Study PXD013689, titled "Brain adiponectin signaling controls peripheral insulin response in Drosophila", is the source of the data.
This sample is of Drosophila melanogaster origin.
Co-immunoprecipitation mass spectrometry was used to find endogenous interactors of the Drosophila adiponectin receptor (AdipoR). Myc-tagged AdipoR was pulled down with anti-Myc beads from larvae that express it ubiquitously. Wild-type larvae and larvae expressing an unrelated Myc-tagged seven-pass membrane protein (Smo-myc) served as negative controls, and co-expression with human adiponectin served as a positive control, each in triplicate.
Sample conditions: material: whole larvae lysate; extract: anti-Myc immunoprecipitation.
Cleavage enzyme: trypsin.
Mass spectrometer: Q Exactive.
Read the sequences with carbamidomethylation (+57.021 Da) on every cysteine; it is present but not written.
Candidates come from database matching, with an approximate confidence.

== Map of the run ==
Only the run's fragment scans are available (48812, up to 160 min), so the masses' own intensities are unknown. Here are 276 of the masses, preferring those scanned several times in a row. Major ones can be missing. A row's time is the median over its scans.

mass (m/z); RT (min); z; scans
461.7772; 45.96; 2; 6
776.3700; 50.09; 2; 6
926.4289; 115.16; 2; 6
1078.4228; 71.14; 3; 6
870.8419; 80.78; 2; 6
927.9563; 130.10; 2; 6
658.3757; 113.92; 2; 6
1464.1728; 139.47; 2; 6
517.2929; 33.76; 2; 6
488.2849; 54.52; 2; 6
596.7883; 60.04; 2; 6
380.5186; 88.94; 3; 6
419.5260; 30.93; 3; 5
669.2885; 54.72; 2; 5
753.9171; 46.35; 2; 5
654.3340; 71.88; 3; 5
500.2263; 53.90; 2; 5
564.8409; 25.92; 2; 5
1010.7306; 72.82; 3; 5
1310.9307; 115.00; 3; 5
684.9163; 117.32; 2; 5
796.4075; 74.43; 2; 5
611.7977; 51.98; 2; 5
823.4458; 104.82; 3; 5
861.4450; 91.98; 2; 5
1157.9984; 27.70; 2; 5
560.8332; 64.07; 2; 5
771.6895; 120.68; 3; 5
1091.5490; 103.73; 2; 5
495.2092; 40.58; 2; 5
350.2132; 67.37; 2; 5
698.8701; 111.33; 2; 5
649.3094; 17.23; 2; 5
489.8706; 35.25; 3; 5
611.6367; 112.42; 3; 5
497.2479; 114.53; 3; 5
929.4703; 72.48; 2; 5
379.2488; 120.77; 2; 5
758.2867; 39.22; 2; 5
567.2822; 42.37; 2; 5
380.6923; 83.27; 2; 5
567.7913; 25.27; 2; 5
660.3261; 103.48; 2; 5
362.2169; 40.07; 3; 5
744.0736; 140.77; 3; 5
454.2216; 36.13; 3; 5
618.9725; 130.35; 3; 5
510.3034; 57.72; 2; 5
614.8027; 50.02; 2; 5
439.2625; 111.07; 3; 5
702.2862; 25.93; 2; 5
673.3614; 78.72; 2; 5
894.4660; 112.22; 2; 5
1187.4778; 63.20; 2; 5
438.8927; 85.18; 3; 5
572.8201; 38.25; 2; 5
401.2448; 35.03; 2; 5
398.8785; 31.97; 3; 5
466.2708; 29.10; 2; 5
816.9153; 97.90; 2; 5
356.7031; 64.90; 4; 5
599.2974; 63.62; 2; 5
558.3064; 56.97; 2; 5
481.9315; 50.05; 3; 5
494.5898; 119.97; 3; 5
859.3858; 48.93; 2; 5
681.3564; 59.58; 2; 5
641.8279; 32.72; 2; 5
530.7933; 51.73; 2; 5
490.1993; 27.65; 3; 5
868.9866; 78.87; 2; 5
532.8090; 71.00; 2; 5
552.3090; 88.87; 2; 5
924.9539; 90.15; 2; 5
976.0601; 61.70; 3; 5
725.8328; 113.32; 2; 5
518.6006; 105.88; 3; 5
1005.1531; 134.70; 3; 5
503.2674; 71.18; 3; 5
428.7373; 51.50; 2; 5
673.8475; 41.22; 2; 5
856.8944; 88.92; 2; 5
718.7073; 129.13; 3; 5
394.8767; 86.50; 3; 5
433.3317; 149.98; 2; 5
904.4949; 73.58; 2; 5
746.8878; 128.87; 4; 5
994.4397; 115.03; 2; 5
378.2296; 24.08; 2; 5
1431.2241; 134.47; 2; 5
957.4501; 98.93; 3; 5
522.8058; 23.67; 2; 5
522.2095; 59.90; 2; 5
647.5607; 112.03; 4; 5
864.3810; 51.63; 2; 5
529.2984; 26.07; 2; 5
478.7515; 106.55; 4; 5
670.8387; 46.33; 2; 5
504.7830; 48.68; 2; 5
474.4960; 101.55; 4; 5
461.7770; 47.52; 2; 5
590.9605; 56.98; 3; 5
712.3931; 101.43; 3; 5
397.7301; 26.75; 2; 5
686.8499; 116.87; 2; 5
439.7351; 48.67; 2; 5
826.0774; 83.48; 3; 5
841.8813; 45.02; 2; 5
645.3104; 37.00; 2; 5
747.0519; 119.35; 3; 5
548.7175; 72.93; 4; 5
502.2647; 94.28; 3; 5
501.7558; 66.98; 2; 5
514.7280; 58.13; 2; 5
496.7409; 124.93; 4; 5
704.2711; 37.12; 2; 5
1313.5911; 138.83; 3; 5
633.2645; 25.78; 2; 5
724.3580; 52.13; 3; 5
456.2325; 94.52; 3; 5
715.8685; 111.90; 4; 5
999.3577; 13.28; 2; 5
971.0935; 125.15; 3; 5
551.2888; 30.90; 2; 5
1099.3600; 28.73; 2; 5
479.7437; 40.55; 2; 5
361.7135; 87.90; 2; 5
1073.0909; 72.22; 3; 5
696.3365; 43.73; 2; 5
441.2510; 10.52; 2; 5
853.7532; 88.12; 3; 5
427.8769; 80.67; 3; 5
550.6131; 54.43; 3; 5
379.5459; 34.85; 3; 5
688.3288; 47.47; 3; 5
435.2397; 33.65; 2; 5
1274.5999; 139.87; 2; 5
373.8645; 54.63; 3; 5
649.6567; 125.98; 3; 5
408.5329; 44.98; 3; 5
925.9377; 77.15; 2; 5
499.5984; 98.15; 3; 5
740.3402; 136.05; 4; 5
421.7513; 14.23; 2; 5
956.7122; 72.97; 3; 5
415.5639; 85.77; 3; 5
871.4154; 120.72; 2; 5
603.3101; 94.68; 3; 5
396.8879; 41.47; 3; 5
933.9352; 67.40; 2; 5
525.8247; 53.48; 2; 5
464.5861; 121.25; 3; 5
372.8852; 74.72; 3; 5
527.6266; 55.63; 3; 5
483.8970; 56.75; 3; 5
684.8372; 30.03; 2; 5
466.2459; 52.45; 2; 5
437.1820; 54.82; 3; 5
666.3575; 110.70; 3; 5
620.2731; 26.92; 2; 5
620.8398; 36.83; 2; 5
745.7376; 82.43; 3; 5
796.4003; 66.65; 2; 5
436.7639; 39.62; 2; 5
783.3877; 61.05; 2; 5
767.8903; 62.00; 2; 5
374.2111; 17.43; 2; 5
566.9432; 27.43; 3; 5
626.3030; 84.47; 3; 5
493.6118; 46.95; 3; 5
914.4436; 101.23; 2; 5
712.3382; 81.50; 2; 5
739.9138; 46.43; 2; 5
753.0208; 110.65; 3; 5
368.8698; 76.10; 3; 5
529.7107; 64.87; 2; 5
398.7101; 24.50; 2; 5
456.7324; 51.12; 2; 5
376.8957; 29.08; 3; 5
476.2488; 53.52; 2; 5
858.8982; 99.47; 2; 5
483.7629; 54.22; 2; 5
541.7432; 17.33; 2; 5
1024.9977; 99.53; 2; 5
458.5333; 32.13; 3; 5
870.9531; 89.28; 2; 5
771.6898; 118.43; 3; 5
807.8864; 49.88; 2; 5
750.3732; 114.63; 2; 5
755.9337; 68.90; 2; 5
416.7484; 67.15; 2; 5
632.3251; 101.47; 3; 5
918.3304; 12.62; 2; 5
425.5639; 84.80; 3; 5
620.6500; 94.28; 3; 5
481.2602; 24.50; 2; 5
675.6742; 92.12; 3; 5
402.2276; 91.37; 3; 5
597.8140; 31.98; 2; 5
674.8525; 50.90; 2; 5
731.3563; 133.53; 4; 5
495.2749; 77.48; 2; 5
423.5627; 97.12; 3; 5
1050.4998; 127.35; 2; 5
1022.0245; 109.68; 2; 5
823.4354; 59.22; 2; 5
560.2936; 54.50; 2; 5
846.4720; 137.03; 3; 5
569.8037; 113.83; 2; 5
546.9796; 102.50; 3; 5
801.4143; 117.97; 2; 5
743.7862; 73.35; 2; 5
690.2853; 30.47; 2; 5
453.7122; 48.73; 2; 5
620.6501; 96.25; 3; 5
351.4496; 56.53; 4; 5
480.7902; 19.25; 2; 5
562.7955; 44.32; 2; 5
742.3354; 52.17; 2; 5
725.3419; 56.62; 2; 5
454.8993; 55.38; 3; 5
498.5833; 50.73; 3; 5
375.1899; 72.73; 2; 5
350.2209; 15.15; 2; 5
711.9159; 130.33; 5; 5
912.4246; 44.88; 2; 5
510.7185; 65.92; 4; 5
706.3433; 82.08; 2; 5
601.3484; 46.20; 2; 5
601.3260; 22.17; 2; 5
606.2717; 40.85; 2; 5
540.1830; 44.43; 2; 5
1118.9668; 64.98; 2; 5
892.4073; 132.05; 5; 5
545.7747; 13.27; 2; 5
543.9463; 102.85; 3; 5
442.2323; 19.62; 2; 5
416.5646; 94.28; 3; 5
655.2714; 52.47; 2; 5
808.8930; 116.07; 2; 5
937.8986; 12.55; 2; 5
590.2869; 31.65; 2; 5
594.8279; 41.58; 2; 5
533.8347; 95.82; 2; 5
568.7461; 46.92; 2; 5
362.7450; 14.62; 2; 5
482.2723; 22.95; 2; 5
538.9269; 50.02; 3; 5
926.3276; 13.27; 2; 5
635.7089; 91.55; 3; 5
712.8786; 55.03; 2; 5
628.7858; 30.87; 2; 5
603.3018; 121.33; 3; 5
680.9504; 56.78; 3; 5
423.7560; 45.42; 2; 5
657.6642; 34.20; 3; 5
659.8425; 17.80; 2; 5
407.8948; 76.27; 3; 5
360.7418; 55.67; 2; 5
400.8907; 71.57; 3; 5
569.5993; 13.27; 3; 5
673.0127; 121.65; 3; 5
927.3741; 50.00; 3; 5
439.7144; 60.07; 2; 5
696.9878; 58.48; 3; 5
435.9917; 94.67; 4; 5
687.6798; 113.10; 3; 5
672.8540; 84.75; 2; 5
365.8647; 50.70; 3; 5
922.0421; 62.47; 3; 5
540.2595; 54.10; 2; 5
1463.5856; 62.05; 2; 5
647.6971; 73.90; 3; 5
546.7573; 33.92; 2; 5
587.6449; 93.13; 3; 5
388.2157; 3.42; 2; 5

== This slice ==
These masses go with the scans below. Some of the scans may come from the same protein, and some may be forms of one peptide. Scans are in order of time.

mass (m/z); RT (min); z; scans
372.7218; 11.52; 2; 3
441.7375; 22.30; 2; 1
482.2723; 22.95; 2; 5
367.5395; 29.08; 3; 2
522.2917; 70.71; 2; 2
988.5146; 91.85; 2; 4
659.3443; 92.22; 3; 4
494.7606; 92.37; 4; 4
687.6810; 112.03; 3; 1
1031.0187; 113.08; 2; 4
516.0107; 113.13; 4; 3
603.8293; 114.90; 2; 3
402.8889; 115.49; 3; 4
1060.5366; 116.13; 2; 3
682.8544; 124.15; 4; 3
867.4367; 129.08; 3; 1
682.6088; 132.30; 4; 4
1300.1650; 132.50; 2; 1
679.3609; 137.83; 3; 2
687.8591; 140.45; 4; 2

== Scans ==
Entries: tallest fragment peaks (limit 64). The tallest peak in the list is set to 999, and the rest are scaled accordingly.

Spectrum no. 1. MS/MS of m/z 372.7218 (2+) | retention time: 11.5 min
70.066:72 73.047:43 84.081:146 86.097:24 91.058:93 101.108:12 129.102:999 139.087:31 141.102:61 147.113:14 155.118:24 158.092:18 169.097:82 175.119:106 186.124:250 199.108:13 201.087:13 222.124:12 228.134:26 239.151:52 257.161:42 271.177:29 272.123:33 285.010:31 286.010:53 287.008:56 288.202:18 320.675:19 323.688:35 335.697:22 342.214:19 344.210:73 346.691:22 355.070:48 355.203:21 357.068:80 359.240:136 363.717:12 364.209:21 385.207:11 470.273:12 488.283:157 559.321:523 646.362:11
Proposed peptide: GKAEALR (almost certain, 99%)
From: Myosin heavy chain, muscle (Mhc, P05661)
Ion assignments: 559.321 [y5]; 186.124 [b2]; 488.283 [y4]; 84.081 [immonium K-NH3]; 359.240 [y3]; 175.119 [y1]; 169.097 [b2-NH3]; 344.210 [y6++]; 239.151 [b3-H2O]; 257.161 [b3]; 272.123 [internal AEA]; 271.177 [y2-NH3]; 86.097 [immonium L/I]; 335.697 [y6-NH3++]; 364.209 [precursor-NH3++]; 342.214 [y3-NH3]; 158.092 [y1-NH3]; 288.202 [y2]; 201.087 [internal AE]; 470.273 [y4-H2O]; 363.717 [precursor-H2O++]; 101.108 [immonium K]; 385.207 [internal AEAL]

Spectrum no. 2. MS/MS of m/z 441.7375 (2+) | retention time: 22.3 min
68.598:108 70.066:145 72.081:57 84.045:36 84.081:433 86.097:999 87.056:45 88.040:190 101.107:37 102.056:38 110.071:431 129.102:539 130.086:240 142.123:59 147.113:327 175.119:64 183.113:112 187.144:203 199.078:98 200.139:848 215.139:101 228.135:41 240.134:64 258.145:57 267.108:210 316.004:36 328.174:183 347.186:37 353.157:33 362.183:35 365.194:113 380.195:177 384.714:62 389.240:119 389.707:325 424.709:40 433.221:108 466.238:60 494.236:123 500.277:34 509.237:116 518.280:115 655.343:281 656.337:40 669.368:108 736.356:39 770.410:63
Proposed peptide: NIHEIEK (almost certain, 99%)
From: Myosin heavy chain, muscle (Mhc, P05661)
Ion assignments: 86.097 [immonium L/I]; 200.139 [a2]; 129.102 [y1-H2O]; 84.081 [immonium K-NH3]; 110.071 [immonium H]; 147.113 [y1]; 655.343 [y5]; 130.086 [y1-NH3]; 267.108 [internal HE]; 328.174 [y5++]; 380.195 [internal IHE]; 494.236 [b4]; 389.240 [y3]; 509.237 [internal HEIE]; 518.280 [y4]; 365.194 [b3]; 433.221 [precursor-NH3++]; 384.714 [y6++]; 466.238 [a4]; 258.145 [y2-H2O]; 87.056 [a1]; 228.135 [b2]; 736.356 [b6]; 102.056 [immonium E]; 347.186 [b3-H2O]; 101.107 [immonium K]; 84.045 [immonium E-H2O]; 362.183 [internal IHE-H2O]; 500.277 [y4-H2O]

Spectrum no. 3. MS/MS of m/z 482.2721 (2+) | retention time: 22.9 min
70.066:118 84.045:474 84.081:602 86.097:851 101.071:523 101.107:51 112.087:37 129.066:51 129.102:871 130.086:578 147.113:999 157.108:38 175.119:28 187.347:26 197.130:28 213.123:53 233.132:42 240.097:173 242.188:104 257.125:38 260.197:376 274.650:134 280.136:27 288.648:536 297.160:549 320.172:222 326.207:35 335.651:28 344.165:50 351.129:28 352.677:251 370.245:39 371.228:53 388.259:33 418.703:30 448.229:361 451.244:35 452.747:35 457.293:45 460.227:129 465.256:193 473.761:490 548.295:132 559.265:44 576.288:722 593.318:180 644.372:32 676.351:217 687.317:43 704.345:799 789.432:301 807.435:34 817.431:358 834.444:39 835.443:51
Proposed peptide: RYQQQLK (almost certain, 99%)
From: Myosin heavy chain, muscle (Mhc, P05661)
Ion assignments: 147.113 [y1]; 129.102 [y1-H2O]; 86.097 [immonium L/I]; 704.345 [b5]; 576.288 [b4]; 84.081 [immonium K-NH3]; 130.086 [y1-NH3]; 288.648 [b4++]; 101.071 [immonium Q]; 473.761 [precursor-NH3++]; 84.045 [immonium Q-NH3]; 260.197 [y2]; 448.229 [b3]; 817.431 [b6]; 789.432 [a6]; 352.677 [b5++]; 320.172 [b2]; 676.351 [a5]; 548.295 [a4]; 242.188 [y2-H2O]; 371.228 [y3-NH3]; 101.107 [immonium K]; 344.165 [b5-NH3++]; 559.265 [b4-NH3]; 687.317 [b5-NH3]; 370.245 [y3-H2O]; 257.125 [internal QQ]; 112.087 [immonium R-NH3]; 807.435 [y6]; 388.259 [y3]; 644.372 [y5]; 280.136 [b4-NH3++]

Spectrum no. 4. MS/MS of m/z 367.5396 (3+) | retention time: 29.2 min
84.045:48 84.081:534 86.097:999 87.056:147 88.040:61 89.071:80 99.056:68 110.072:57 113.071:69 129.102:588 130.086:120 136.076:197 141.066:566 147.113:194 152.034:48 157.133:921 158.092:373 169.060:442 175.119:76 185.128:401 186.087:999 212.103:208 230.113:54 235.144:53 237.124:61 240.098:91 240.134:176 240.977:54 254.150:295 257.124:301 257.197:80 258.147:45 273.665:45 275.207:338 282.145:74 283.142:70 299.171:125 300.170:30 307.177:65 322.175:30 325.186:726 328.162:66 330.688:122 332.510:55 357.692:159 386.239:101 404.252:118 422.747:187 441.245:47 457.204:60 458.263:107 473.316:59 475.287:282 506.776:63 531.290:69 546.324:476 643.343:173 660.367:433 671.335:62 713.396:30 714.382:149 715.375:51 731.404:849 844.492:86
Proposed peptide: ANAIANAAEKK (almost certain, 99%)
From: Myosin heavy chain, muscle (Mhc, P05661)
Ion assignments: 86.097 [immonium L/I]; 186.087 [b2]; 157.133 [internal AI-CO]; 731.404 [y7]; 129.102 [y1-H2O]; 84.081 [immonium K-NH3]; 546.324 [y5]; 169.060 [b2-NH3]; 660.367 [y6]; 185.128 [internal AI]; 158.092 [a2]; 275.207 [y2]; 257.124 [b3]; 475.287 [y4]; 147.113 [y1]; 422.747 [y8++]; 643.343 [y6-NH3]; 357.692 [y7-NH3++]; 714.382 [y7-NH3]; 87.056 [immonium N]; 299.171 [internal NAI]; 330.688 [y6++]; 130.086 [y1-NH3]; 404.252 [y3]; 458.263 [y9++]; 386.239 [y3-H2O]; 240.098 [b3-NH3]; 844.492 [y8]; 257.197 [y2-H2O]; 328.162 [internal ANAA]; 506.776 [y10-NH3++]; 84.045 [immonium E-H2O]; 441.245 [b5]; 273.665 [y5++]; 713.396 [y7-H2O]; 322.175 [y6-NH3++]

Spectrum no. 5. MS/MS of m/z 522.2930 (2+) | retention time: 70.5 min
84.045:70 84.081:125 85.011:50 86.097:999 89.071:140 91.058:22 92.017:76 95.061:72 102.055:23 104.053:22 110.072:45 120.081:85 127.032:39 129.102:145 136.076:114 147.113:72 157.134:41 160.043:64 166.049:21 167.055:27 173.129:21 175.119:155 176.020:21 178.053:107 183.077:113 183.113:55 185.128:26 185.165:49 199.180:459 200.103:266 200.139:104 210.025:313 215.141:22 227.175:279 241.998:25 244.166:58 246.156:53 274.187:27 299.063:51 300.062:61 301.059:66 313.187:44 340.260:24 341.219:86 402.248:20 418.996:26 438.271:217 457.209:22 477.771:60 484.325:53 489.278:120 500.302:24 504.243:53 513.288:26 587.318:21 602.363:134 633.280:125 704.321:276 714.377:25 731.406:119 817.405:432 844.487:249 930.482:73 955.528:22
Proposed peptide: AQLELSQVR (highly likely, 90%)
From: Myosin heavy chain, muscle (Mhc, P05661)
Ion assignments: 86.097 [immonium L/I]; 200.103 [b2]; 844.487 [y7]; 175.119 [y1]; 602.363 [y5]; 489.278 [y4]; 731.406 [y6]; 183.077 [b2-NH3]; 84.045 [immonium E-H2O]; 477.771 [y8-H2O++]; 313.187 [b3]; 274.187 [y2]; 513.288 [precursor-H2O++]; 714.377 [y6-NH3]; 102.055 [immonium E]; 955.528 [y8-NH3]; 402.248 [y3]

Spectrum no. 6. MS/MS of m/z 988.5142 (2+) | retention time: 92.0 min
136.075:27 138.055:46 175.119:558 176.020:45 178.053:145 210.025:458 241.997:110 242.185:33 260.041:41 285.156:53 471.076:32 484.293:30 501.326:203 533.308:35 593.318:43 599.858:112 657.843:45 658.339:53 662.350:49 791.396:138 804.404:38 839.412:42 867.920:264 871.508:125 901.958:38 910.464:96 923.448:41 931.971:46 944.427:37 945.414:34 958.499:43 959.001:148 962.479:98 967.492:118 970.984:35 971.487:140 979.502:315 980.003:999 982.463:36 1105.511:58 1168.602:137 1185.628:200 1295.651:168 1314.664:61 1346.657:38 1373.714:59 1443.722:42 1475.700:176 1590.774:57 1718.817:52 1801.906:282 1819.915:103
Proposed peptide: LKGAYEEGQEQLEAVRR (almost certain, 99%)
From: Myosin heavy chain, muscle (Mhc, P05661)
Ion assignments: 980.003 [precursor-NH3++]; 175.119 [y1]; 979.502 [precursor-H2O++]; 1801.906 [b16]; 867.920 [y15++]; 501.326 [y4]; 1185.628 [y10]; 1475.700 [b13]; 791.396 [b7]; 1168.602 [y10-NH3]; 871.508 [y7]; 1314.664 [y11]; 1105.511 [b10]; 658.339 [y11++ M+1]; 662.350 [b6]; 931.971 [y16++]; 657.843 [y11++]; 593.318 [y10++]; 839.412 [y14++]; 1443.722 [y12]; 923.448 [y16-NH3++]; 1346.657 [b12]; 533.308 [b5]; 242.185 [b2]; 484.293 [y4-NH3]; 136.075 [immonium Y]

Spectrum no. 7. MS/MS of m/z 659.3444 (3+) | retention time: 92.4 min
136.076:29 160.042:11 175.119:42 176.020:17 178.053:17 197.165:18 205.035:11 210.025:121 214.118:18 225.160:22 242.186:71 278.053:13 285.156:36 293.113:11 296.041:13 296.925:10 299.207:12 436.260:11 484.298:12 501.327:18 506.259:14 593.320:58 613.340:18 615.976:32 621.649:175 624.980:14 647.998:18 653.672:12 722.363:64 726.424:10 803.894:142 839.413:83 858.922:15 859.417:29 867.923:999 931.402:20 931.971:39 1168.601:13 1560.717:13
Same neutral mass as scan 6, in a different charge state and at about the same time. The peaks in common include scan 6's b2, y1, y4, y10++, y14++, y15++ and y16++.
Proposed peptide: LKGAYEEGQEQLEAVRR (almost certain, 99%)
From: Myosin heavy chain, muscle (Mhc, P05661)
Ion assignments: 867.923 [y15++]; 621.649 [y16+++]; 803.894 [y13++]; 839.413 [y14++]; 242.186 [b2]; 722.363 [y12++]; 593.320 [y10++]; 175.119 [y1]; 931.971 [y16++]; 136.076 [immonium Y]; 859.417 [y15-NH3++]; 225.160 [b2-NH3]; 501.327 [y4]; 613.340 [y5-NH3]; 858.922 [y15-H2O++]; 1168.601 [y10-NH3]; 299.207 [b3]; 484.298 [y4-NH3]; 653.672 [precursor-NH3+++]; 436.260 [y7++]; 293.113 [internal YE]; 726.424 [y6-NH3]

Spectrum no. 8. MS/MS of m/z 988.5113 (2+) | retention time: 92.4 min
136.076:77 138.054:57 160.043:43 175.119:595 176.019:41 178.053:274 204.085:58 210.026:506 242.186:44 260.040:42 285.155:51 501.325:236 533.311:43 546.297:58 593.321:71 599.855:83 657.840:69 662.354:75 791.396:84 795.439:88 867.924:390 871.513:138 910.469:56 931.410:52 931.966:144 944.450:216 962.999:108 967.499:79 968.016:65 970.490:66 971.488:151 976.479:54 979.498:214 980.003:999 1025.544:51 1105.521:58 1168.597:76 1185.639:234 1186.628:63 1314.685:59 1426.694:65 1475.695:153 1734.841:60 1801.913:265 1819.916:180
The same neutral mass as scan 7, at another charge and at about the same time. The peaks in common include that scan's b2, y1, y4, y10++, y15++ and y16++.
Proposed peptide: LKGAYEEGQEQLEAVRR (almost certain, 99%)
From: Myosin heavy chain, muscle (Mhc, P05661)
Ion assignments: 980.003 [precursor-NH3++]; 175.119 [y1]; 867.924 [y15++]; 1801.913 [b16]; 501.325 [y4]; 1185.639 [y10]; 979.498 [precursor-H2O++]; 1475.695 [b13]; 931.966 [y16++]; 871.513 [y7]; 791.396 [b7]; 136.076 [immonium Y]; 1168.597 [y10-NH3]; 662.354 [b6]; 593.321 [y10++]; 657.840 [y11++]; 1426.694 [y12-NH3]; 1734.841 [y15]; 1314.685 [y11]; 1105.521 [b10]; 976.479 [b9]; 242.186 [b2]; 533.311 [b5]

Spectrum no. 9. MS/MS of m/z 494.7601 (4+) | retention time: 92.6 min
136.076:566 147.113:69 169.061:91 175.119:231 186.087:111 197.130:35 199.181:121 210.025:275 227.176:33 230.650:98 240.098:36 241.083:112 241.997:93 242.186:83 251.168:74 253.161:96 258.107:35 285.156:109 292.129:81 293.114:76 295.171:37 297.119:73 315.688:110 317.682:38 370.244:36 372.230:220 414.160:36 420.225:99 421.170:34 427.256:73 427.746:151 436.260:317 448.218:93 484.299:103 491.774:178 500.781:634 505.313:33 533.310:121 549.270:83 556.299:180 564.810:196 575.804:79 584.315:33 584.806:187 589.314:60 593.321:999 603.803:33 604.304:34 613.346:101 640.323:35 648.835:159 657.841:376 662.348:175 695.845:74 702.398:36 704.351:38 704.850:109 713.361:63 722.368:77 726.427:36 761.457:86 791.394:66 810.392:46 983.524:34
The same neutral mass as scan 7, in a different charge state and at about the same time. Shared peaks include scan 7's b2, y1, y7++, y10++ and y12++.
Proposed peptide: LKGAYEEGQEQLEAVRR (almost certain, 99%)
From: Myosin heavy chain, muscle (Mhc, P05661)
Ion assignments: 593.321 [y10++]; 500.781 [y8++]; 136.076 [immonium Y]; 657.841 [y11++]; 436.260 [y7++]; 175.119 [y1]; 372.230 [y6++]; 564.810 [y9++]; 584.806 [y10-NH3++]; 556.299 [y9-NH3++]; 491.774 [y8-H2O++]; 662.348 [b6]; 648.835 [y11-H2O++]; 427.746 [y7-NH3++]; 533.310 [b5]; 186.087 [internal GQ]; 315.688 [y5++]; 484.299 [y4-NH3]; 613.346 [y5-NH3]; 420.225 [internal KGAY]; 242.186 [b2]; 292.129 [internal GAY]; 722.368 [y12++]; 293.114 [internal YE]; 251.168 [y4++]; 427.256 [y7-H2O++]; 791.394 [b7]; 713.361 [y12-H2O++]; 726.427 [y6-NH3]; 240.098 [internal QE-H2O]; 370.244 [b4]; 258.107 [internal QE]; 421.170 [internal GAYE]; 983.524 [y8-NH3]; 505.313 [a5]; 584.315 [y10-H2O++]

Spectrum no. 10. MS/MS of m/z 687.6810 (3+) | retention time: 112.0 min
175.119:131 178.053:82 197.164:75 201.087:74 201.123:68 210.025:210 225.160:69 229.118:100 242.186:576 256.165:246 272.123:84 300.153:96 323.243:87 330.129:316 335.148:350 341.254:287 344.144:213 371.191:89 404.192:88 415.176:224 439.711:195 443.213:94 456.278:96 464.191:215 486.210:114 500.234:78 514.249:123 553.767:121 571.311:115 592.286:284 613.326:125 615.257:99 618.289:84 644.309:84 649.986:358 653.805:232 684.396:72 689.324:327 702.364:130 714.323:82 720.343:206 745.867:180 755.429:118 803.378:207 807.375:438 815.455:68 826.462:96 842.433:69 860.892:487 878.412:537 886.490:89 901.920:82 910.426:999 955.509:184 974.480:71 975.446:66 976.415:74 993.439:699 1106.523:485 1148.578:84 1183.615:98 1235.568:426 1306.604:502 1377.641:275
Proposed peptide: LKVDDLAAELDASQKECR (almost certain, 99%)
From: Myosin heavy chain, muscle (Mhc, P05661)
Ion assignments: 910.426 [y16++]; 993.439 [y8]; 242.186 [b2]; 878.412 [y7]; 1306.604 [y11]; 860.892 [y15++]; 1106.523 [y9]; 807.375 [y6]; 1235.568 [y10]; 649.986 [y17+++]; 335.148 [y2]; 689.324 [y12++]; 330.129 [internal VDD]; 341.254 [b3]; 592.286 [y4]; 1377.641 [y12]; 256.165 [internal LAA]; 653.805 [y11++]; 464.191 [y3]; 344.144 [internal DDL]; 803.378 [y14++]; 720.343 [y5]; 439.711 [y7++]; 955.509 [b9]; 745.867 [y13++]; 175.119 [y1]; 553.767 [y9++]; 755.429 [b7]; 571.311 [b5]; 229.118 [internal DL]; 1183.615 [b11]; 300.153 [internal DLA]; 456.278 [b4]; 826.462 [b8]; 443.213 [internal VDDL]; 371.191 [internal DLAA]; 404.192 [y6++]; 323.243 [b3-H2O]; 272.123 [internal AAE]; 618.289 [y10++]; 901.920 [y16-NH3++]; 201.087 [internal AE]; 976.415 [y8-NH3]; 684.396 [b6]; 974.480 [y17++]; 225.160 [b2-NH3]; 201.123 [internal DL-CO]

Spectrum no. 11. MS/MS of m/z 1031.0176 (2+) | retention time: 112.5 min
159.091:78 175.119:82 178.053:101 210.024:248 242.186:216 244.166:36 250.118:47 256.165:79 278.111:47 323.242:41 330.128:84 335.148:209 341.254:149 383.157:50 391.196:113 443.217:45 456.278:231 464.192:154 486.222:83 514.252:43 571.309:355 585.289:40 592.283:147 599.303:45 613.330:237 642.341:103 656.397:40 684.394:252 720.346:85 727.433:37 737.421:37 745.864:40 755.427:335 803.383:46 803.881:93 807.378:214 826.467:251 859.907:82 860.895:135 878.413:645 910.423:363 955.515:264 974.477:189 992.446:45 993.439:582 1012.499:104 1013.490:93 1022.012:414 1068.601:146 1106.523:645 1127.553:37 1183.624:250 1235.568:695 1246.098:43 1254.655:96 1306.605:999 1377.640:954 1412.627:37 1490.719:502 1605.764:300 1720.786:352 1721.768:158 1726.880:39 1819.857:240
The same neutral mass as scan 10, at another charge. Shared peaks include that scan's y10, y11, y12, y13++, y14++, y15++, y16++ and y17++.
Proposed peptide: LKVDDLAAELDASQKECR (almost certain, 99%)
From: Myosin heavy chain, muscle (Mhc, P05661)
Ion assignments: 1306.605 [y11]; 1377.640 [y12]; 1235.568 [y10]; 878.413 [y7]; 1106.523 [y9]; 993.439 [y8]; 1490.719 [y13]; 1022.012 [precursor-H2O++]; 910.423 [y16++]; 571.309 [b5]; 1720.786 [y15]; 755.427 [b7]; 1605.764 [y14]; 955.515 [b9]; 684.394 [b6]; 826.467 [b8]; 1183.624 [b11]; 1819.857 [y16]; 456.278 [b4]; 242.186 [b2]; 807.378 [y6]; 335.148 [y2]; 974.477 [y17++]; 464.192 [y3]; 341.254 [b3]; 592.283 [y4]; 1068.601 [b10]; 860.895 [y15++]; 1254.655 [b12]; 720.346 [y5]; 330.128 [internal VDD]; 175.119 [y1]; 256.165 [internal LAA]; 803.383 [y14++]; 323.242 [b3-H2O]; 745.864 [y13++]; 656.397 [a6]; 1726.880 [b16]; 737.421 [b7-H2O]; 727.433 [a7]

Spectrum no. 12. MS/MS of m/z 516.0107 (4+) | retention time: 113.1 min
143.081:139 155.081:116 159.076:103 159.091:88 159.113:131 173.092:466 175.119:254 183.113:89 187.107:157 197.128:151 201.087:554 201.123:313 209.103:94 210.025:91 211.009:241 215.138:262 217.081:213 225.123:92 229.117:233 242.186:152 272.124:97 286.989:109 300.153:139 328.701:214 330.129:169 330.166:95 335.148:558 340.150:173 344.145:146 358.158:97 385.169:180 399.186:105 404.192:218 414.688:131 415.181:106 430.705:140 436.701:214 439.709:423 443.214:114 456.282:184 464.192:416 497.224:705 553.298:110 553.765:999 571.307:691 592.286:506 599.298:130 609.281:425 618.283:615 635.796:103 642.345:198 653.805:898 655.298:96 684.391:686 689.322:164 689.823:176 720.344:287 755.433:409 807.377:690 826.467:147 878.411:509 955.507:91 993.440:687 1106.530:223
Same neutral mass as scan 11, at another charge. The peaks in common include that scan's y2, y3, y4, y5, y6, y7, y8 and y9.
Proposed peptide: LKVDDLAAELDASQKECR (almost certain, 99%)
From: Myosin heavy chain, muscle (Mhc, P05661)
Ion assignments: 553.765 [y9++]; 653.805 [y11++]; 497.224 [y8++]; 571.307 [b5]; 807.377 [y6]; 993.440 [y8]; 684.391 [b6]; 618.283 [y10++]; 335.148 [y2]; 201.087 [internal AE]; 878.411 [y7]; 592.286 [y4]; 173.092 [internal AE-CO]; 609.281 [y10-H2O++]; 439.709 [y7++]; 464.192 [y3]; 755.433 [b7]; 201.123 [internal DL-CO]; 720.344 [y5]; 175.119 [y1]; 229.117 [internal DL]; 1106.530 [y9]; 404.192 [y6++]; 456.282 [b4]; 689.823 [y12++ M+1]; 340.150 [internal ELD-H2O]; 330.129 [internal VDD]; 689.322 [y12++]; 242.186 [b2]; 826.467 [b8]; 344.145 [internal DDL]; 430.705 [y7-H2O++]; 143.081 [internal AA]; 300.153 [internal DLA]; 443.214 [internal VDDL]; 553.298 [b5-H2O]; 415.181 [internal DDLA]; 159.076 [internal AS]; 272.124 [internal AAE]; 358.158 [internal ELD]; 955.507 [b9]

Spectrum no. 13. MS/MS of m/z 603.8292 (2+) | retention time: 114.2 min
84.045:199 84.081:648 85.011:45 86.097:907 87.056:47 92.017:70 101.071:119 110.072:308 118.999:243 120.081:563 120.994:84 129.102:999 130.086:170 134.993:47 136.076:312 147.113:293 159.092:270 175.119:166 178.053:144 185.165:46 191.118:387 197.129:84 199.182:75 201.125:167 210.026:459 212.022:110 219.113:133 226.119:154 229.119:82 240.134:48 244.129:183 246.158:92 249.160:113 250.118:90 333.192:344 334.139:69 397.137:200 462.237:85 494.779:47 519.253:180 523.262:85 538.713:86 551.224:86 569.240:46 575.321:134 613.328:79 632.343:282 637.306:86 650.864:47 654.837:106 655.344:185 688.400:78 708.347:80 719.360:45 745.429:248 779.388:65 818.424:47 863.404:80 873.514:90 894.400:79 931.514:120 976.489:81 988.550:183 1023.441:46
Proposed peptide: AFDKIIGEWK (almost certain, 99%)
From: Myosin heavy chain, muscle (Mhc, P05661)
Ion assignments: 129.102 [y1-H2O]; 86.097 [immonium L/I]; 84.081 [immonium K-NH3]; 120.081 [immonium F]; 191.118 [a2]; 333.192 [y2]; 147.113 [y1]; 632.343 [y5]; 159.092 [immonium W]; 745.429 [b7]; 84.045 [immonium E-H2O]; 988.550 [y8]; 519.253 [y4]; 130.086 [y1-NH3]; 575.321 [b5]; 219.113 [b2]; 873.514 [y7]; 462.237 [b4]; 688.400 [b6]; 334.139 [b3]; 494.779 [y8++]

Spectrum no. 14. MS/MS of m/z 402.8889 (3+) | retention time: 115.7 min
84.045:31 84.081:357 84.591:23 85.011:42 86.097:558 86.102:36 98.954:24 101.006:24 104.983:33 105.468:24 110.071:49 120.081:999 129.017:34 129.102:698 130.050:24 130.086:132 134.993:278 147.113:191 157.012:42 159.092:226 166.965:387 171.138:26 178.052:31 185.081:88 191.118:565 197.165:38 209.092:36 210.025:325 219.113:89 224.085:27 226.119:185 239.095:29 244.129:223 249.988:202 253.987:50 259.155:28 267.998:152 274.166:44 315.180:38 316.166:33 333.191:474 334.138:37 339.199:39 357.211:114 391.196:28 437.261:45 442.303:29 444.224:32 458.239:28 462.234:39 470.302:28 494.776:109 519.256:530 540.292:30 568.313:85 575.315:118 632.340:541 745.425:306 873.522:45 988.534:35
Same neutral mass as scan 13, at another charge. Recurring here: scan 13's b7, y1, y2, y4, y5, y7, y8 and y8++.
Proposed peptide: AFDKIIGEWK (almost certain, 99%)
From: Myosin heavy chain, muscle (Mhc, P05661)
Ion assignments: 120.081 [immonium F]; 129.102 [y1-H2O]; 191.118 [a2]; 86.097 [immonium L/I]; 632.340 [y5]; 519.256 [y4]; 333.191 [y2]; 84.081 [immonium K-NH3]; 745.425 [b7]; 159.092 [immonium W]; 244.129 [internal DK]; 147.113 [y1]; 130.086 [y1-NH3]; 575.315 [b5]; 357.211 [internal DKI]; 494.776 [y8++]; 219.113 [b2]; 568.313 [y9++]; 873.522 [y7]; 437.261 [y7++]; 462.234 [b4]; 315.180 [y2-H2O]; 334.138 [b3]; 988.534 [y8]; 316.166 [y2-NH3]; 444.224 [b4-H2O]; 84.045 [immonium E-H2O]; 391.196 [internal FDK]

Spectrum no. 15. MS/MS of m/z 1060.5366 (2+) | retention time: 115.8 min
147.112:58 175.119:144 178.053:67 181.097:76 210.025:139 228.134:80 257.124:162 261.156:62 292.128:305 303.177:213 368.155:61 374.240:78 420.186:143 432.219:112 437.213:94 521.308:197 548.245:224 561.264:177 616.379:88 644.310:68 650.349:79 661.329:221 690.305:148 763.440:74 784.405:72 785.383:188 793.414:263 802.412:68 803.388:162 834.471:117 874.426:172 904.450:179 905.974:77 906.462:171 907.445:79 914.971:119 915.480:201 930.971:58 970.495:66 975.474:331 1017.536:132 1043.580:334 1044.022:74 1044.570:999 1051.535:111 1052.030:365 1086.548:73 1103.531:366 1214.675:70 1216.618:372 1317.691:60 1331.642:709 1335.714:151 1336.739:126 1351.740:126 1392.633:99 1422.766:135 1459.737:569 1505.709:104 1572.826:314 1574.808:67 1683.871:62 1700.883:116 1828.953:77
Proposed peptide: YQQQLKDIQTALEEEQR (almost certain, 99%)
From: Myosin heavy chain, muscle (Mhc, P05661)
Ion assignments: 1331.642 [y11]; 1459.737 [y12]; 1216.618 [y10]; 1103.531 [y9]; 1052.030 [precursor-NH3++]; 975.474 [y8]; 1572.826 [y13]; 292.128 [b2]; 548.245 [b4]; 661.329 [b5]; 303.177 [y2]; 915.480 [y15++ M+1]; 785.383 [y6-H2O]; 904.450 [b7]; 561.264 [y4]; 874.426 [y7]; 906.462 [y15-NH3++]; 257.124 [internal QQ]; 803.388 [y6]; 690.305 [y5]; 175.119 [y1]; 420.186 [b3]; 1017.536 [b8]; 914.971 [y15++]; 1700.883 [y14]; 432.219 [y3]; 1051.535 [precursor-H2O++]; 905.974 [y15-H2O++]; 1828.953 [y15]; 644.310 [b5-NH3]; 970.495 [y16-NH3++]; 1317.691 [b11]

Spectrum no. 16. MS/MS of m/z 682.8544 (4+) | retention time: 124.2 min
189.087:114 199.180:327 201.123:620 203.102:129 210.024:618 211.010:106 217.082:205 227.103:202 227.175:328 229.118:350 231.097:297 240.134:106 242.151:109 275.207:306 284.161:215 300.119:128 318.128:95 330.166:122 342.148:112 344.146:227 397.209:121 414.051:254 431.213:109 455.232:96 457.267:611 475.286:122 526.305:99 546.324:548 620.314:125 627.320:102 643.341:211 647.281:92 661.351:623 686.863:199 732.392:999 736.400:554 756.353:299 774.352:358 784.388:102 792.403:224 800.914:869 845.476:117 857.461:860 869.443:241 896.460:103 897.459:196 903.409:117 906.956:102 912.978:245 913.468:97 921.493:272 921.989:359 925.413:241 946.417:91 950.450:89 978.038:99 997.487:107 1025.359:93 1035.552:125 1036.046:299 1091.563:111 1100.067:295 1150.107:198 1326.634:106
Against scan 4, this peptide measures about 1627.79 Da heavier. Recurring here: that scan's y2, y4 and y5.
Proposed peptide: LSTEVEDLQLEVDRANAIAN(deam)AAEKK (almost certain, 99%)
From: Myosin heavy chain, muscle (Mhc, P05661)
Ion assignments: 732.392 [y7]; 800.914 [y15++]; 857.461 [y16++]; 661.351 [y6]; 201.123 [b2]; 736.400 [y14++]; 546.324 [y5]; 921.989 [y17++ M+1]; 774.352 [b7]; 229.118 [internal EV]; 275.207 [y2]; 756.353 [b7-H2O]; 1036.046 [y19++ M+1]; 231.097 [internal TE]; 1100.067 [y20++]; 921.493 [y17++]; 912.978 [y17-NH3++]; 344.146 [internal VED]; 792.403 [y15-NH3++]; 284.161 [b3-H2O]; 643.341 [y6-H2O]; 686.863 [y13++]; 203.102 [internal TE-CO]; 300.119 [internal STE-H2O]; 1035.552 [y19++]; 475.286 [y4]; 330.166 [internal TEV]; 845.476 [y8]; 189.087 [internal ST]; 1091.563 [y20-NH3++]; 431.213 [b4]; 242.151 [internal LQ]; 997.487 [b9-H2O]; 906.956 [b16++]; 978.038 [y18++]; 318.128 [internal STE]

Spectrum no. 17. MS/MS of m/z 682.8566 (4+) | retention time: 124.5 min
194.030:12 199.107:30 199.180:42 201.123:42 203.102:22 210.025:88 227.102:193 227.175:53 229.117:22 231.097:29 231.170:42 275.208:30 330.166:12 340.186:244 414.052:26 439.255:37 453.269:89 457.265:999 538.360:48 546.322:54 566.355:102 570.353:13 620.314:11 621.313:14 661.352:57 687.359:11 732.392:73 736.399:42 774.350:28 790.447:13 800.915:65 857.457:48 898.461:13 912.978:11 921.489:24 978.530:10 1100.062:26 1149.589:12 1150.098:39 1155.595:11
Same precursor as scan 16 and at about the same time. The peaks in common include that scan's y5, y6, y7, y14++, y15++, y16++, y17++ and y20++.
Proposed peptide: LSTEVEDLQLEVDRANAIAN(deam)AAEKK (almost certain, 98%)
From: Myosin heavy chain, muscle (Mhc, P05661)
Ion assignments: 732.392 [y7]; 800.915 [y15++]; 661.352 [y6]; 546.322 [y5]; 857.457 [y16++]; 736.399 [y14++]; 201.123 [b2]; 275.208 [y2]; 774.350 [b7]; 1100.062 [y20++]; 921.489 [y17++]; 1149.589 [y21++]; 912.978 [y17-NH3++]

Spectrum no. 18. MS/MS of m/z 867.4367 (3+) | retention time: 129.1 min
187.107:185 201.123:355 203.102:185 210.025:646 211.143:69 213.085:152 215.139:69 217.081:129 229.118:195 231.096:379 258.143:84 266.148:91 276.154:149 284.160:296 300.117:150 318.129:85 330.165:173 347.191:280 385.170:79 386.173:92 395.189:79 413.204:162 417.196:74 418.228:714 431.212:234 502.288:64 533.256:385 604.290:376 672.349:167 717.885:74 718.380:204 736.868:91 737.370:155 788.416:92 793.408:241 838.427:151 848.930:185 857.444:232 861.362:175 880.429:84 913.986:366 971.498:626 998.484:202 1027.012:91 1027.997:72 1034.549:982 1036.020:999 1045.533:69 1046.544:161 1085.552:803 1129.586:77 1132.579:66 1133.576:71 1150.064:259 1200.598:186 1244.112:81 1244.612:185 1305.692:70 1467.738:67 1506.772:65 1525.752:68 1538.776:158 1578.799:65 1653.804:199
Relative to scan 16, this peptide measures about 128.10 Da lighter. The peaks in common include that scan's b2 and b4. Shifted by that mass, divided by the ion's charge: that scan's y4 to 347.191 (y3 here), y5 to 418.228 (y4 here), y6 to 533.256 (y5 here), y7 to 604.290 (y6 here), y14++ to 672.349 (y13++ here).
Proposed peptide: LSTEVEDLQLEVDRANAIAN(deam)AAEK (almost certain, 99%)
From: Myosin heavy chain, muscle (Mhc, P05661)
Ion assignments: 1036.020 [y19++]; 1085.552 [y20++]; 418.228 [y4]; 971.498 [y18++]; 533.256 [y5]; 231.096 [internal TE]; 604.290 [y6]; 913.986 [y17++]; 201.123 [b2]; 284.160 [b3-H2O]; 347.191 [y3]; 1150.064 [y21++]; 793.408 [y15++]; 431.212 [b4]; 857.444 [y16++]; 229.118 [internal EV]; 1200.598 [y22++]; 1244.612 [y12]; 203.102 [internal TE-CO]; 848.930 [y16-NH3++]; 330.165 [y3-NH3]; 672.349 [y13++]; 413.204 [b4-H2O]; 737.370 [y14++ M+1]; 213.085 [internal TE-H2O]; 300.117 [internal STE-H2O]; 276.154 [y2]; 788.416 [y8]; 736.868 [y14++]; 1027.012 [y19-H2O++]; 318.129 [internal STE]; 258.143 [y2-H2O]; 1244.112 [y23++]; 1129.586 [y11]; 417.196 [internal STEV]

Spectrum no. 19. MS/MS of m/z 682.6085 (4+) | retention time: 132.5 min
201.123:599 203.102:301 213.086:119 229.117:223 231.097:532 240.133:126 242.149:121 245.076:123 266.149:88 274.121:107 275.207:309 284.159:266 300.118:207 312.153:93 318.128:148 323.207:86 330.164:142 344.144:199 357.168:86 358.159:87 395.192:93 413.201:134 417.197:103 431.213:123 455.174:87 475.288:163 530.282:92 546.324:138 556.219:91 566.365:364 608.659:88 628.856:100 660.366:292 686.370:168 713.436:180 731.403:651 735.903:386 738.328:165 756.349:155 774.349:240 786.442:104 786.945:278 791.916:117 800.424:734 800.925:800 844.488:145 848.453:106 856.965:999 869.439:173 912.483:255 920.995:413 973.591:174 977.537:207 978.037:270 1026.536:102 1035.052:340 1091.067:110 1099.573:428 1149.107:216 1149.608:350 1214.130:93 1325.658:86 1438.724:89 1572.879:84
Compared with scan 16, this peptide measures about 0.98 Da lighter. Recurring here: scan 16's b2, b4, b7, y2, y4 and y5. Moved by the same mass, divided by the ion's charge: scan 16's y6 to 660.366, y7 to 731.403, y8 to 844.488, y13++ to 686.370, y14++ to 735.903.
Proposed peptide: LSTEVEDLQLEVDRANAIANAAEKK (almost certain, 99%)
From: Myosin heavy chain, muscle (Mhc, P05661)
Ion assignments: 856.965 [y16++]; 800.925 [y15++ M+1]; 800.424 [y15++]; 731.403 [y7]; 201.123 [b2]; 231.097 [internal TE]; 1099.573 [y20++]; 920.995 [y17++]; 735.903 [y14++]; 1149.608 [y21++ M+1]; 1035.052 [y19++]; 275.207 [y2]; 203.102 [internal TE-CO]; 660.366 [y6]; 978.037 [y18++ M+1]; 284.159 [b3-H2O]; 912.483 [y17-NH3++]; 774.349 [b7]; 229.117 [internal EV]; 1149.107 [y21++]; 977.537 [y18++]; 300.118 [internal STE-H2O]; 344.144 [internal VED]; 686.370 [y13++]; 475.288 [y4]; 318.128 [internal STE]; 844.488 [y8]; 330.164 [internal TEV]; 546.324 [y5]; 413.201 [b4-H2O]; 431.213 [b4]; 245.076 [internal ED]; 242.149 [internal LQ]; 213.086 [internal TE-H2O]; 791.916 [y15-NH3++]; 1091.067 [y20-NH3++]; 848.453 [y16-NH3++]; 417.197 [internal STEV]; 1026.536 [y19-NH3++]; 628.856 [y12++]; 312.153 [internal TEV-H2O]; 530.282 [b5]; 358.159 [internal EVE]

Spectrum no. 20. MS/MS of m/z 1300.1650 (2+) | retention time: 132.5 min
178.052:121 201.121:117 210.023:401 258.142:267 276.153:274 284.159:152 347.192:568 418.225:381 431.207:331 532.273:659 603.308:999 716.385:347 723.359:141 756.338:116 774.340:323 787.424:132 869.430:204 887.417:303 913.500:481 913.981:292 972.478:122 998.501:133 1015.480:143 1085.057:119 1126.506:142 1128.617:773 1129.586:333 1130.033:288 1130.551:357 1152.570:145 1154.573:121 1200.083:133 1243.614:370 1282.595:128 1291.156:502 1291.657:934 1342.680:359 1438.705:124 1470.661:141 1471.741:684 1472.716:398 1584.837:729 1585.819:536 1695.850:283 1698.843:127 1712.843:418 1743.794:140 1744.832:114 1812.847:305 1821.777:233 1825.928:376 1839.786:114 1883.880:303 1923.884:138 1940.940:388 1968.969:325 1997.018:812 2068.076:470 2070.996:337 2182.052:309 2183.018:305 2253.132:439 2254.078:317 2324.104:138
Compared with scan 18, the neutral mass is about 0.97 Da lighter. Recurring here: that scan's b2, b4, y2, y3 and y4. Moved by the same mass, divided by the ion's charge: that scan's y5 to 532.273, y6 to 603.308, y11 to 1128.617, y12 to 1243.614, y17++ to 913.500.
Proposed peptide: LSTEVEDLQLEVDRANAIANAAEK (almost certain, 99%)
From: Myosin heavy chain, muscle (Mhc, P05661)
Ion assignments: 603.308 [y6]; 1291.657 [precursor-NH3++]; 1997.018 [b18]; 1128.617 [y11]; 1584.837 [y15]; 1471.741 [b13]; 532.273 [y5]; 347.192 [y3]; 1291.156 [precursor-H2O++]; 913.500 [y17++]; 2068.076 [b19]; 2253.132 [b21]; 418.225 [y4]; 1243.614 [y12]; 1342.680 [y13]; 716.385 [y7]; 431.207 [b4]; 774.340 [b7]; 2182.052 [b20]; 887.417 [b8]; 1695.850 [y16-NH3]; 276.153 [y2]; 258.142 [y2-H2O]; 869.430 [b8-H2O]; 284.159 [b3-H2O]; 1015.480 [b9]; 1200.083 [y22++]; 787.424 [y8]; 1698.843 [b15]; 1085.057 [y20++]; 201.121 [b2]; 756.338 [b7-H2O]

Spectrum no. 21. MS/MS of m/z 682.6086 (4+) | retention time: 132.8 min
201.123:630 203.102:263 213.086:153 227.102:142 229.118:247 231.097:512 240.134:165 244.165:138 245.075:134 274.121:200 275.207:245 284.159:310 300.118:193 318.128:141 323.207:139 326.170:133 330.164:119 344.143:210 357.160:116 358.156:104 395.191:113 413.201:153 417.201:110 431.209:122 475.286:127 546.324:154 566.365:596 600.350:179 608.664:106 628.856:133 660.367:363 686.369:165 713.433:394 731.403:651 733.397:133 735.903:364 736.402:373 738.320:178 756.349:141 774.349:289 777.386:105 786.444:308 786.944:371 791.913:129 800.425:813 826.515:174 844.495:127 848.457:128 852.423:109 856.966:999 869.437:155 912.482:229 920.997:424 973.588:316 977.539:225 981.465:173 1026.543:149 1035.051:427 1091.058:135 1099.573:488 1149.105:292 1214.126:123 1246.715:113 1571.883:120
The same precursor as scan 19 and at about the same time. Shared peaks include scan 19's y14++, y15++, y16++, y17++, y18++, y19++, y20++ and y21++.
Proposed peptide: LSTEVEDLQLEVDRANAIANAAEKK (almost certain, 99%)
From: Myosin heavy chain, muscle (Mhc, P05661)
Ion assignments: 856.966 [y16++]; 800.425 [y15++]; 731.403 [y7]; 201.123 [b2]; 231.097 [internal TE]; 1099.573 [y20++]; 1035.051 [y19++]; 920.997 [y17++]; 736.402 [y14++ M+1]; 735.903 [y14++]; 660.367 [y6]; 284.159 [b3-H2O]; 1149.105 [y21++]; 774.349 [b7]; 203.102 [internal TE-CO]; 229.118 [internal EV]; 275.207 [y2]; 912.482 [y17-NH3++]; 977.539 [y18++]; 344.143 [internal VED]; 300.118 [internal STE-H2O]; 686.369 [y13++]; 546.324 [y5]; 213.086 [internal TE-H2O]; 413.201 [b4-H2O]; 1026.543 [y19-NH3++]; 318.128 [internal STE]; 1091.058 [y20-NH3++]; 245.075 [internal ED]; 628.856 [y12++]; 791.913 [y15-NH3++]; 848.457 [y16-NH3++]; 475.286 [y4]; 431.209 [b4]; 330.164 [internal TEV]; 417.201 [internal STEV]

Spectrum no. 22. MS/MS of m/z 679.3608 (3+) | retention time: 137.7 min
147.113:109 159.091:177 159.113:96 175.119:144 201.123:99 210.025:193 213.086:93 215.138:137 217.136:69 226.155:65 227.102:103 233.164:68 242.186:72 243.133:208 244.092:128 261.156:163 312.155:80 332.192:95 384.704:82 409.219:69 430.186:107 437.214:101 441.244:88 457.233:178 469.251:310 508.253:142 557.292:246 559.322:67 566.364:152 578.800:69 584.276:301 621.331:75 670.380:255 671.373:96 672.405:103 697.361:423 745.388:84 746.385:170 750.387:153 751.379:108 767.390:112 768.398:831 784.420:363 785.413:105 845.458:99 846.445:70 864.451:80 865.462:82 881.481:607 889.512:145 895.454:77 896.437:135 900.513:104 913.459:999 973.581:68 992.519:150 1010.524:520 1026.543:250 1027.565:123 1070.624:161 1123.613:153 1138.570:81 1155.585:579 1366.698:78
Proposed peptide: KLEADINELEIALDHANK (almost certain, 99%)
From: Myosin heavy chain, muscle (Mhc, P05661)
Ion assignments: 913.459 [b8]; 768.398 [y7]; 881.481 [y8]; 1155.585 [b10]; 1010.524 [y9]; 697.361 [y6]; 784.420 [b7]; 469.251 [y4]; 584.276 [y5]; 670.380 [b6]; 1026.543 [b9]; 557.292 [b5]; 243.133 [internal LE]; 457.233 [b8++]; 261.156 [y2]; 750.387 [y7-H2O]; 1123.613 [y10]; 992.519 [y9-H2O]; 215.138 [internal LE-CO]; 896.437 [b8-NH3]; 244.092 [internal NE]; 767.390 [b7-NH3]; 147.113 [y1]; 751.379 [y7-NH3]; 437.214 [internal ALDH]; 332.192 [y3]; 441.244 [y8++]; 384.704 [y7++]; 1138.570 [b10-NH3]; 864.451 [y8-NH3]; 1366.698 [y12]; 895.454 [b8-H2O]; 242.186 [b2]

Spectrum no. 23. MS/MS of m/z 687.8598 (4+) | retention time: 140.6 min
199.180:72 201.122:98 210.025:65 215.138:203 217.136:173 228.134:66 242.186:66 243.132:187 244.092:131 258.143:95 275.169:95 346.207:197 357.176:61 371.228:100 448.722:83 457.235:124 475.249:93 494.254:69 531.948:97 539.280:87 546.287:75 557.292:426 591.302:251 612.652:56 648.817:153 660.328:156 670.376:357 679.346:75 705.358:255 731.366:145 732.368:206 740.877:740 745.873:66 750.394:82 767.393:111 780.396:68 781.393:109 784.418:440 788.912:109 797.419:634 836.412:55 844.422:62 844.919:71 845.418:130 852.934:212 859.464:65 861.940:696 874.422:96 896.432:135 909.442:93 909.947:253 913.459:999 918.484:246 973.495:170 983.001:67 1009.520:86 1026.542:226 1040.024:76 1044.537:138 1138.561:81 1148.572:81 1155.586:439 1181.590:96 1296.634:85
Relative to scan 22, this peptide measures about 712.35 Da heavier. The peaks in common include scan 22's b2, b5, b6, b7, b8, b8++, b9 and b10. Shifted by that mass: scan 22's y1 to 859.464 (y8 here), y2 to 973.495 (y9 here), y3 to 1044.537 (y10 here), y4 to 1181.590 (y11 here), y5 to 1296.634 (y12 here).
Proposed peptide: KLEADINELEIALDHANKANAEAQK (almost certain, 99%)
From: Myosin heavy chain, muscle (Mhc, P05661)
Ion assignments: 913.459 [b8]; 740.877 [y14++]; 861.940 [y16++]; 797.419 [y15++]; 784.418 [b7]; 1155.586 [b10]; 557.292 [b5]; 670.376 [b6]; 705.358 [y13++]; 591.302 [y11++]; 918.484 [y17++]; 1026.542 [b9]; 852.934 [b15++]; 732.368 [y14-NH3++]; 215.138 [internal LE-CO]; 346.207 [y3]; 243.132 [internal LE]; 973.495 [y9]; 660.328 [y6]; 648.817 [y12++]; 731.366 [y7]; 1044.537 [y10]; 896.432 [b8-NH3]; 244.092 [internal NE]; 845.418 [b15-NH3++ M+2]; 457.235 [b8++]; 767.393 [b7-NH3]; 788.912 [y15-NH3++]; 371.228 [b3]; 531.948 [y15+++]; 1181.590 [y11]; 275.169 [y2]; 258.143 [y2-NH3]; 475.249 [y4]; 539.280 [b5-H2O]; 1009.520 [b18++]; 1296.634 [y12]; 448.722 [b8-NH3++]; 1138.561 [b10-NH3]; 1040.024 [y19++]; 546.287 [y5]; 844.919 [b15-NH3++ M+1]; 494.254 [y14+++]; 983.001 [y18++]; 228.134 [internal IN]; 242.186 [b2]; 859.464 [y8]; 844.422 [b15-NH3++]; 357.176 [internal INE]; 612.652 [y17+++]; 836.412 [y23+++]

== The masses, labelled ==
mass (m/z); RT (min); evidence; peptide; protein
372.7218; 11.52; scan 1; GKAEALR; Mhc
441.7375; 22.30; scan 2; NIHEIEK; Mhc
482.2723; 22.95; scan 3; RYQQQLK; Mhc
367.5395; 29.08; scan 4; ANAIANAAEKK; Mhc
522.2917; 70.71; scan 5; AQLELSQVR; Mhc
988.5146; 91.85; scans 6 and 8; LKGAYEEGQEQLEAVRR; Mhc
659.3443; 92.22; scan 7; LKGAYEEGQEQLEAVRR; Mhc
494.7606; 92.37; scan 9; LKGAYEEGQEQLEAVRR; Mhc
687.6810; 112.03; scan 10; LKVDDLAAELDASQKECR; Mhc
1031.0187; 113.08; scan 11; LKVDDLAAELDASQKECR; Mhc
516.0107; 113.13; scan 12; LKVDDLAAELDASQKECR; Mhc
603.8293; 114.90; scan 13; AFDKIIGEWK; Mhc
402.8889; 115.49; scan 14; AFDKIIGEWK; Mhc
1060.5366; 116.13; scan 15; YQQQLKDIQTALEEEQR; Mhc
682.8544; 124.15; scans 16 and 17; LSTEVEDLQLEVDRANAIAN(deam)AAEKK; Mhc
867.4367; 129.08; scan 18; LSTEVEDLQLEVDRANAIAN(deam)AAEK; Mhc
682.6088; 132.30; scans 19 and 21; LSTEVEDLQLEVDRANAIANAAEKK; Mhc
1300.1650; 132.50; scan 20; LSTEVEDLQLEVDRANAIANAAEK; Mhc
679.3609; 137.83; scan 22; KLEADINELEIALDHANK; Mhc
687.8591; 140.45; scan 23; KLEADINELEIALDHANKANAEAQK; Mhc

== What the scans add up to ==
- Scans 1, 2, 3, 4, 5, 6, 7, 8, 9, 10, 11, 12, 13, 14, 15, 16, 17, 18, 19, 20, 21, 22 and 23: 13 peptides of Myosin heavy chain, muscle (Mhc, P05661). These scans cover residues 1420-1444, 1447-1474, 1483-1499, 1521-1527, 1560-1568, 1606-1612, 1616-1640 and 1644-1661 of its 1962 residues.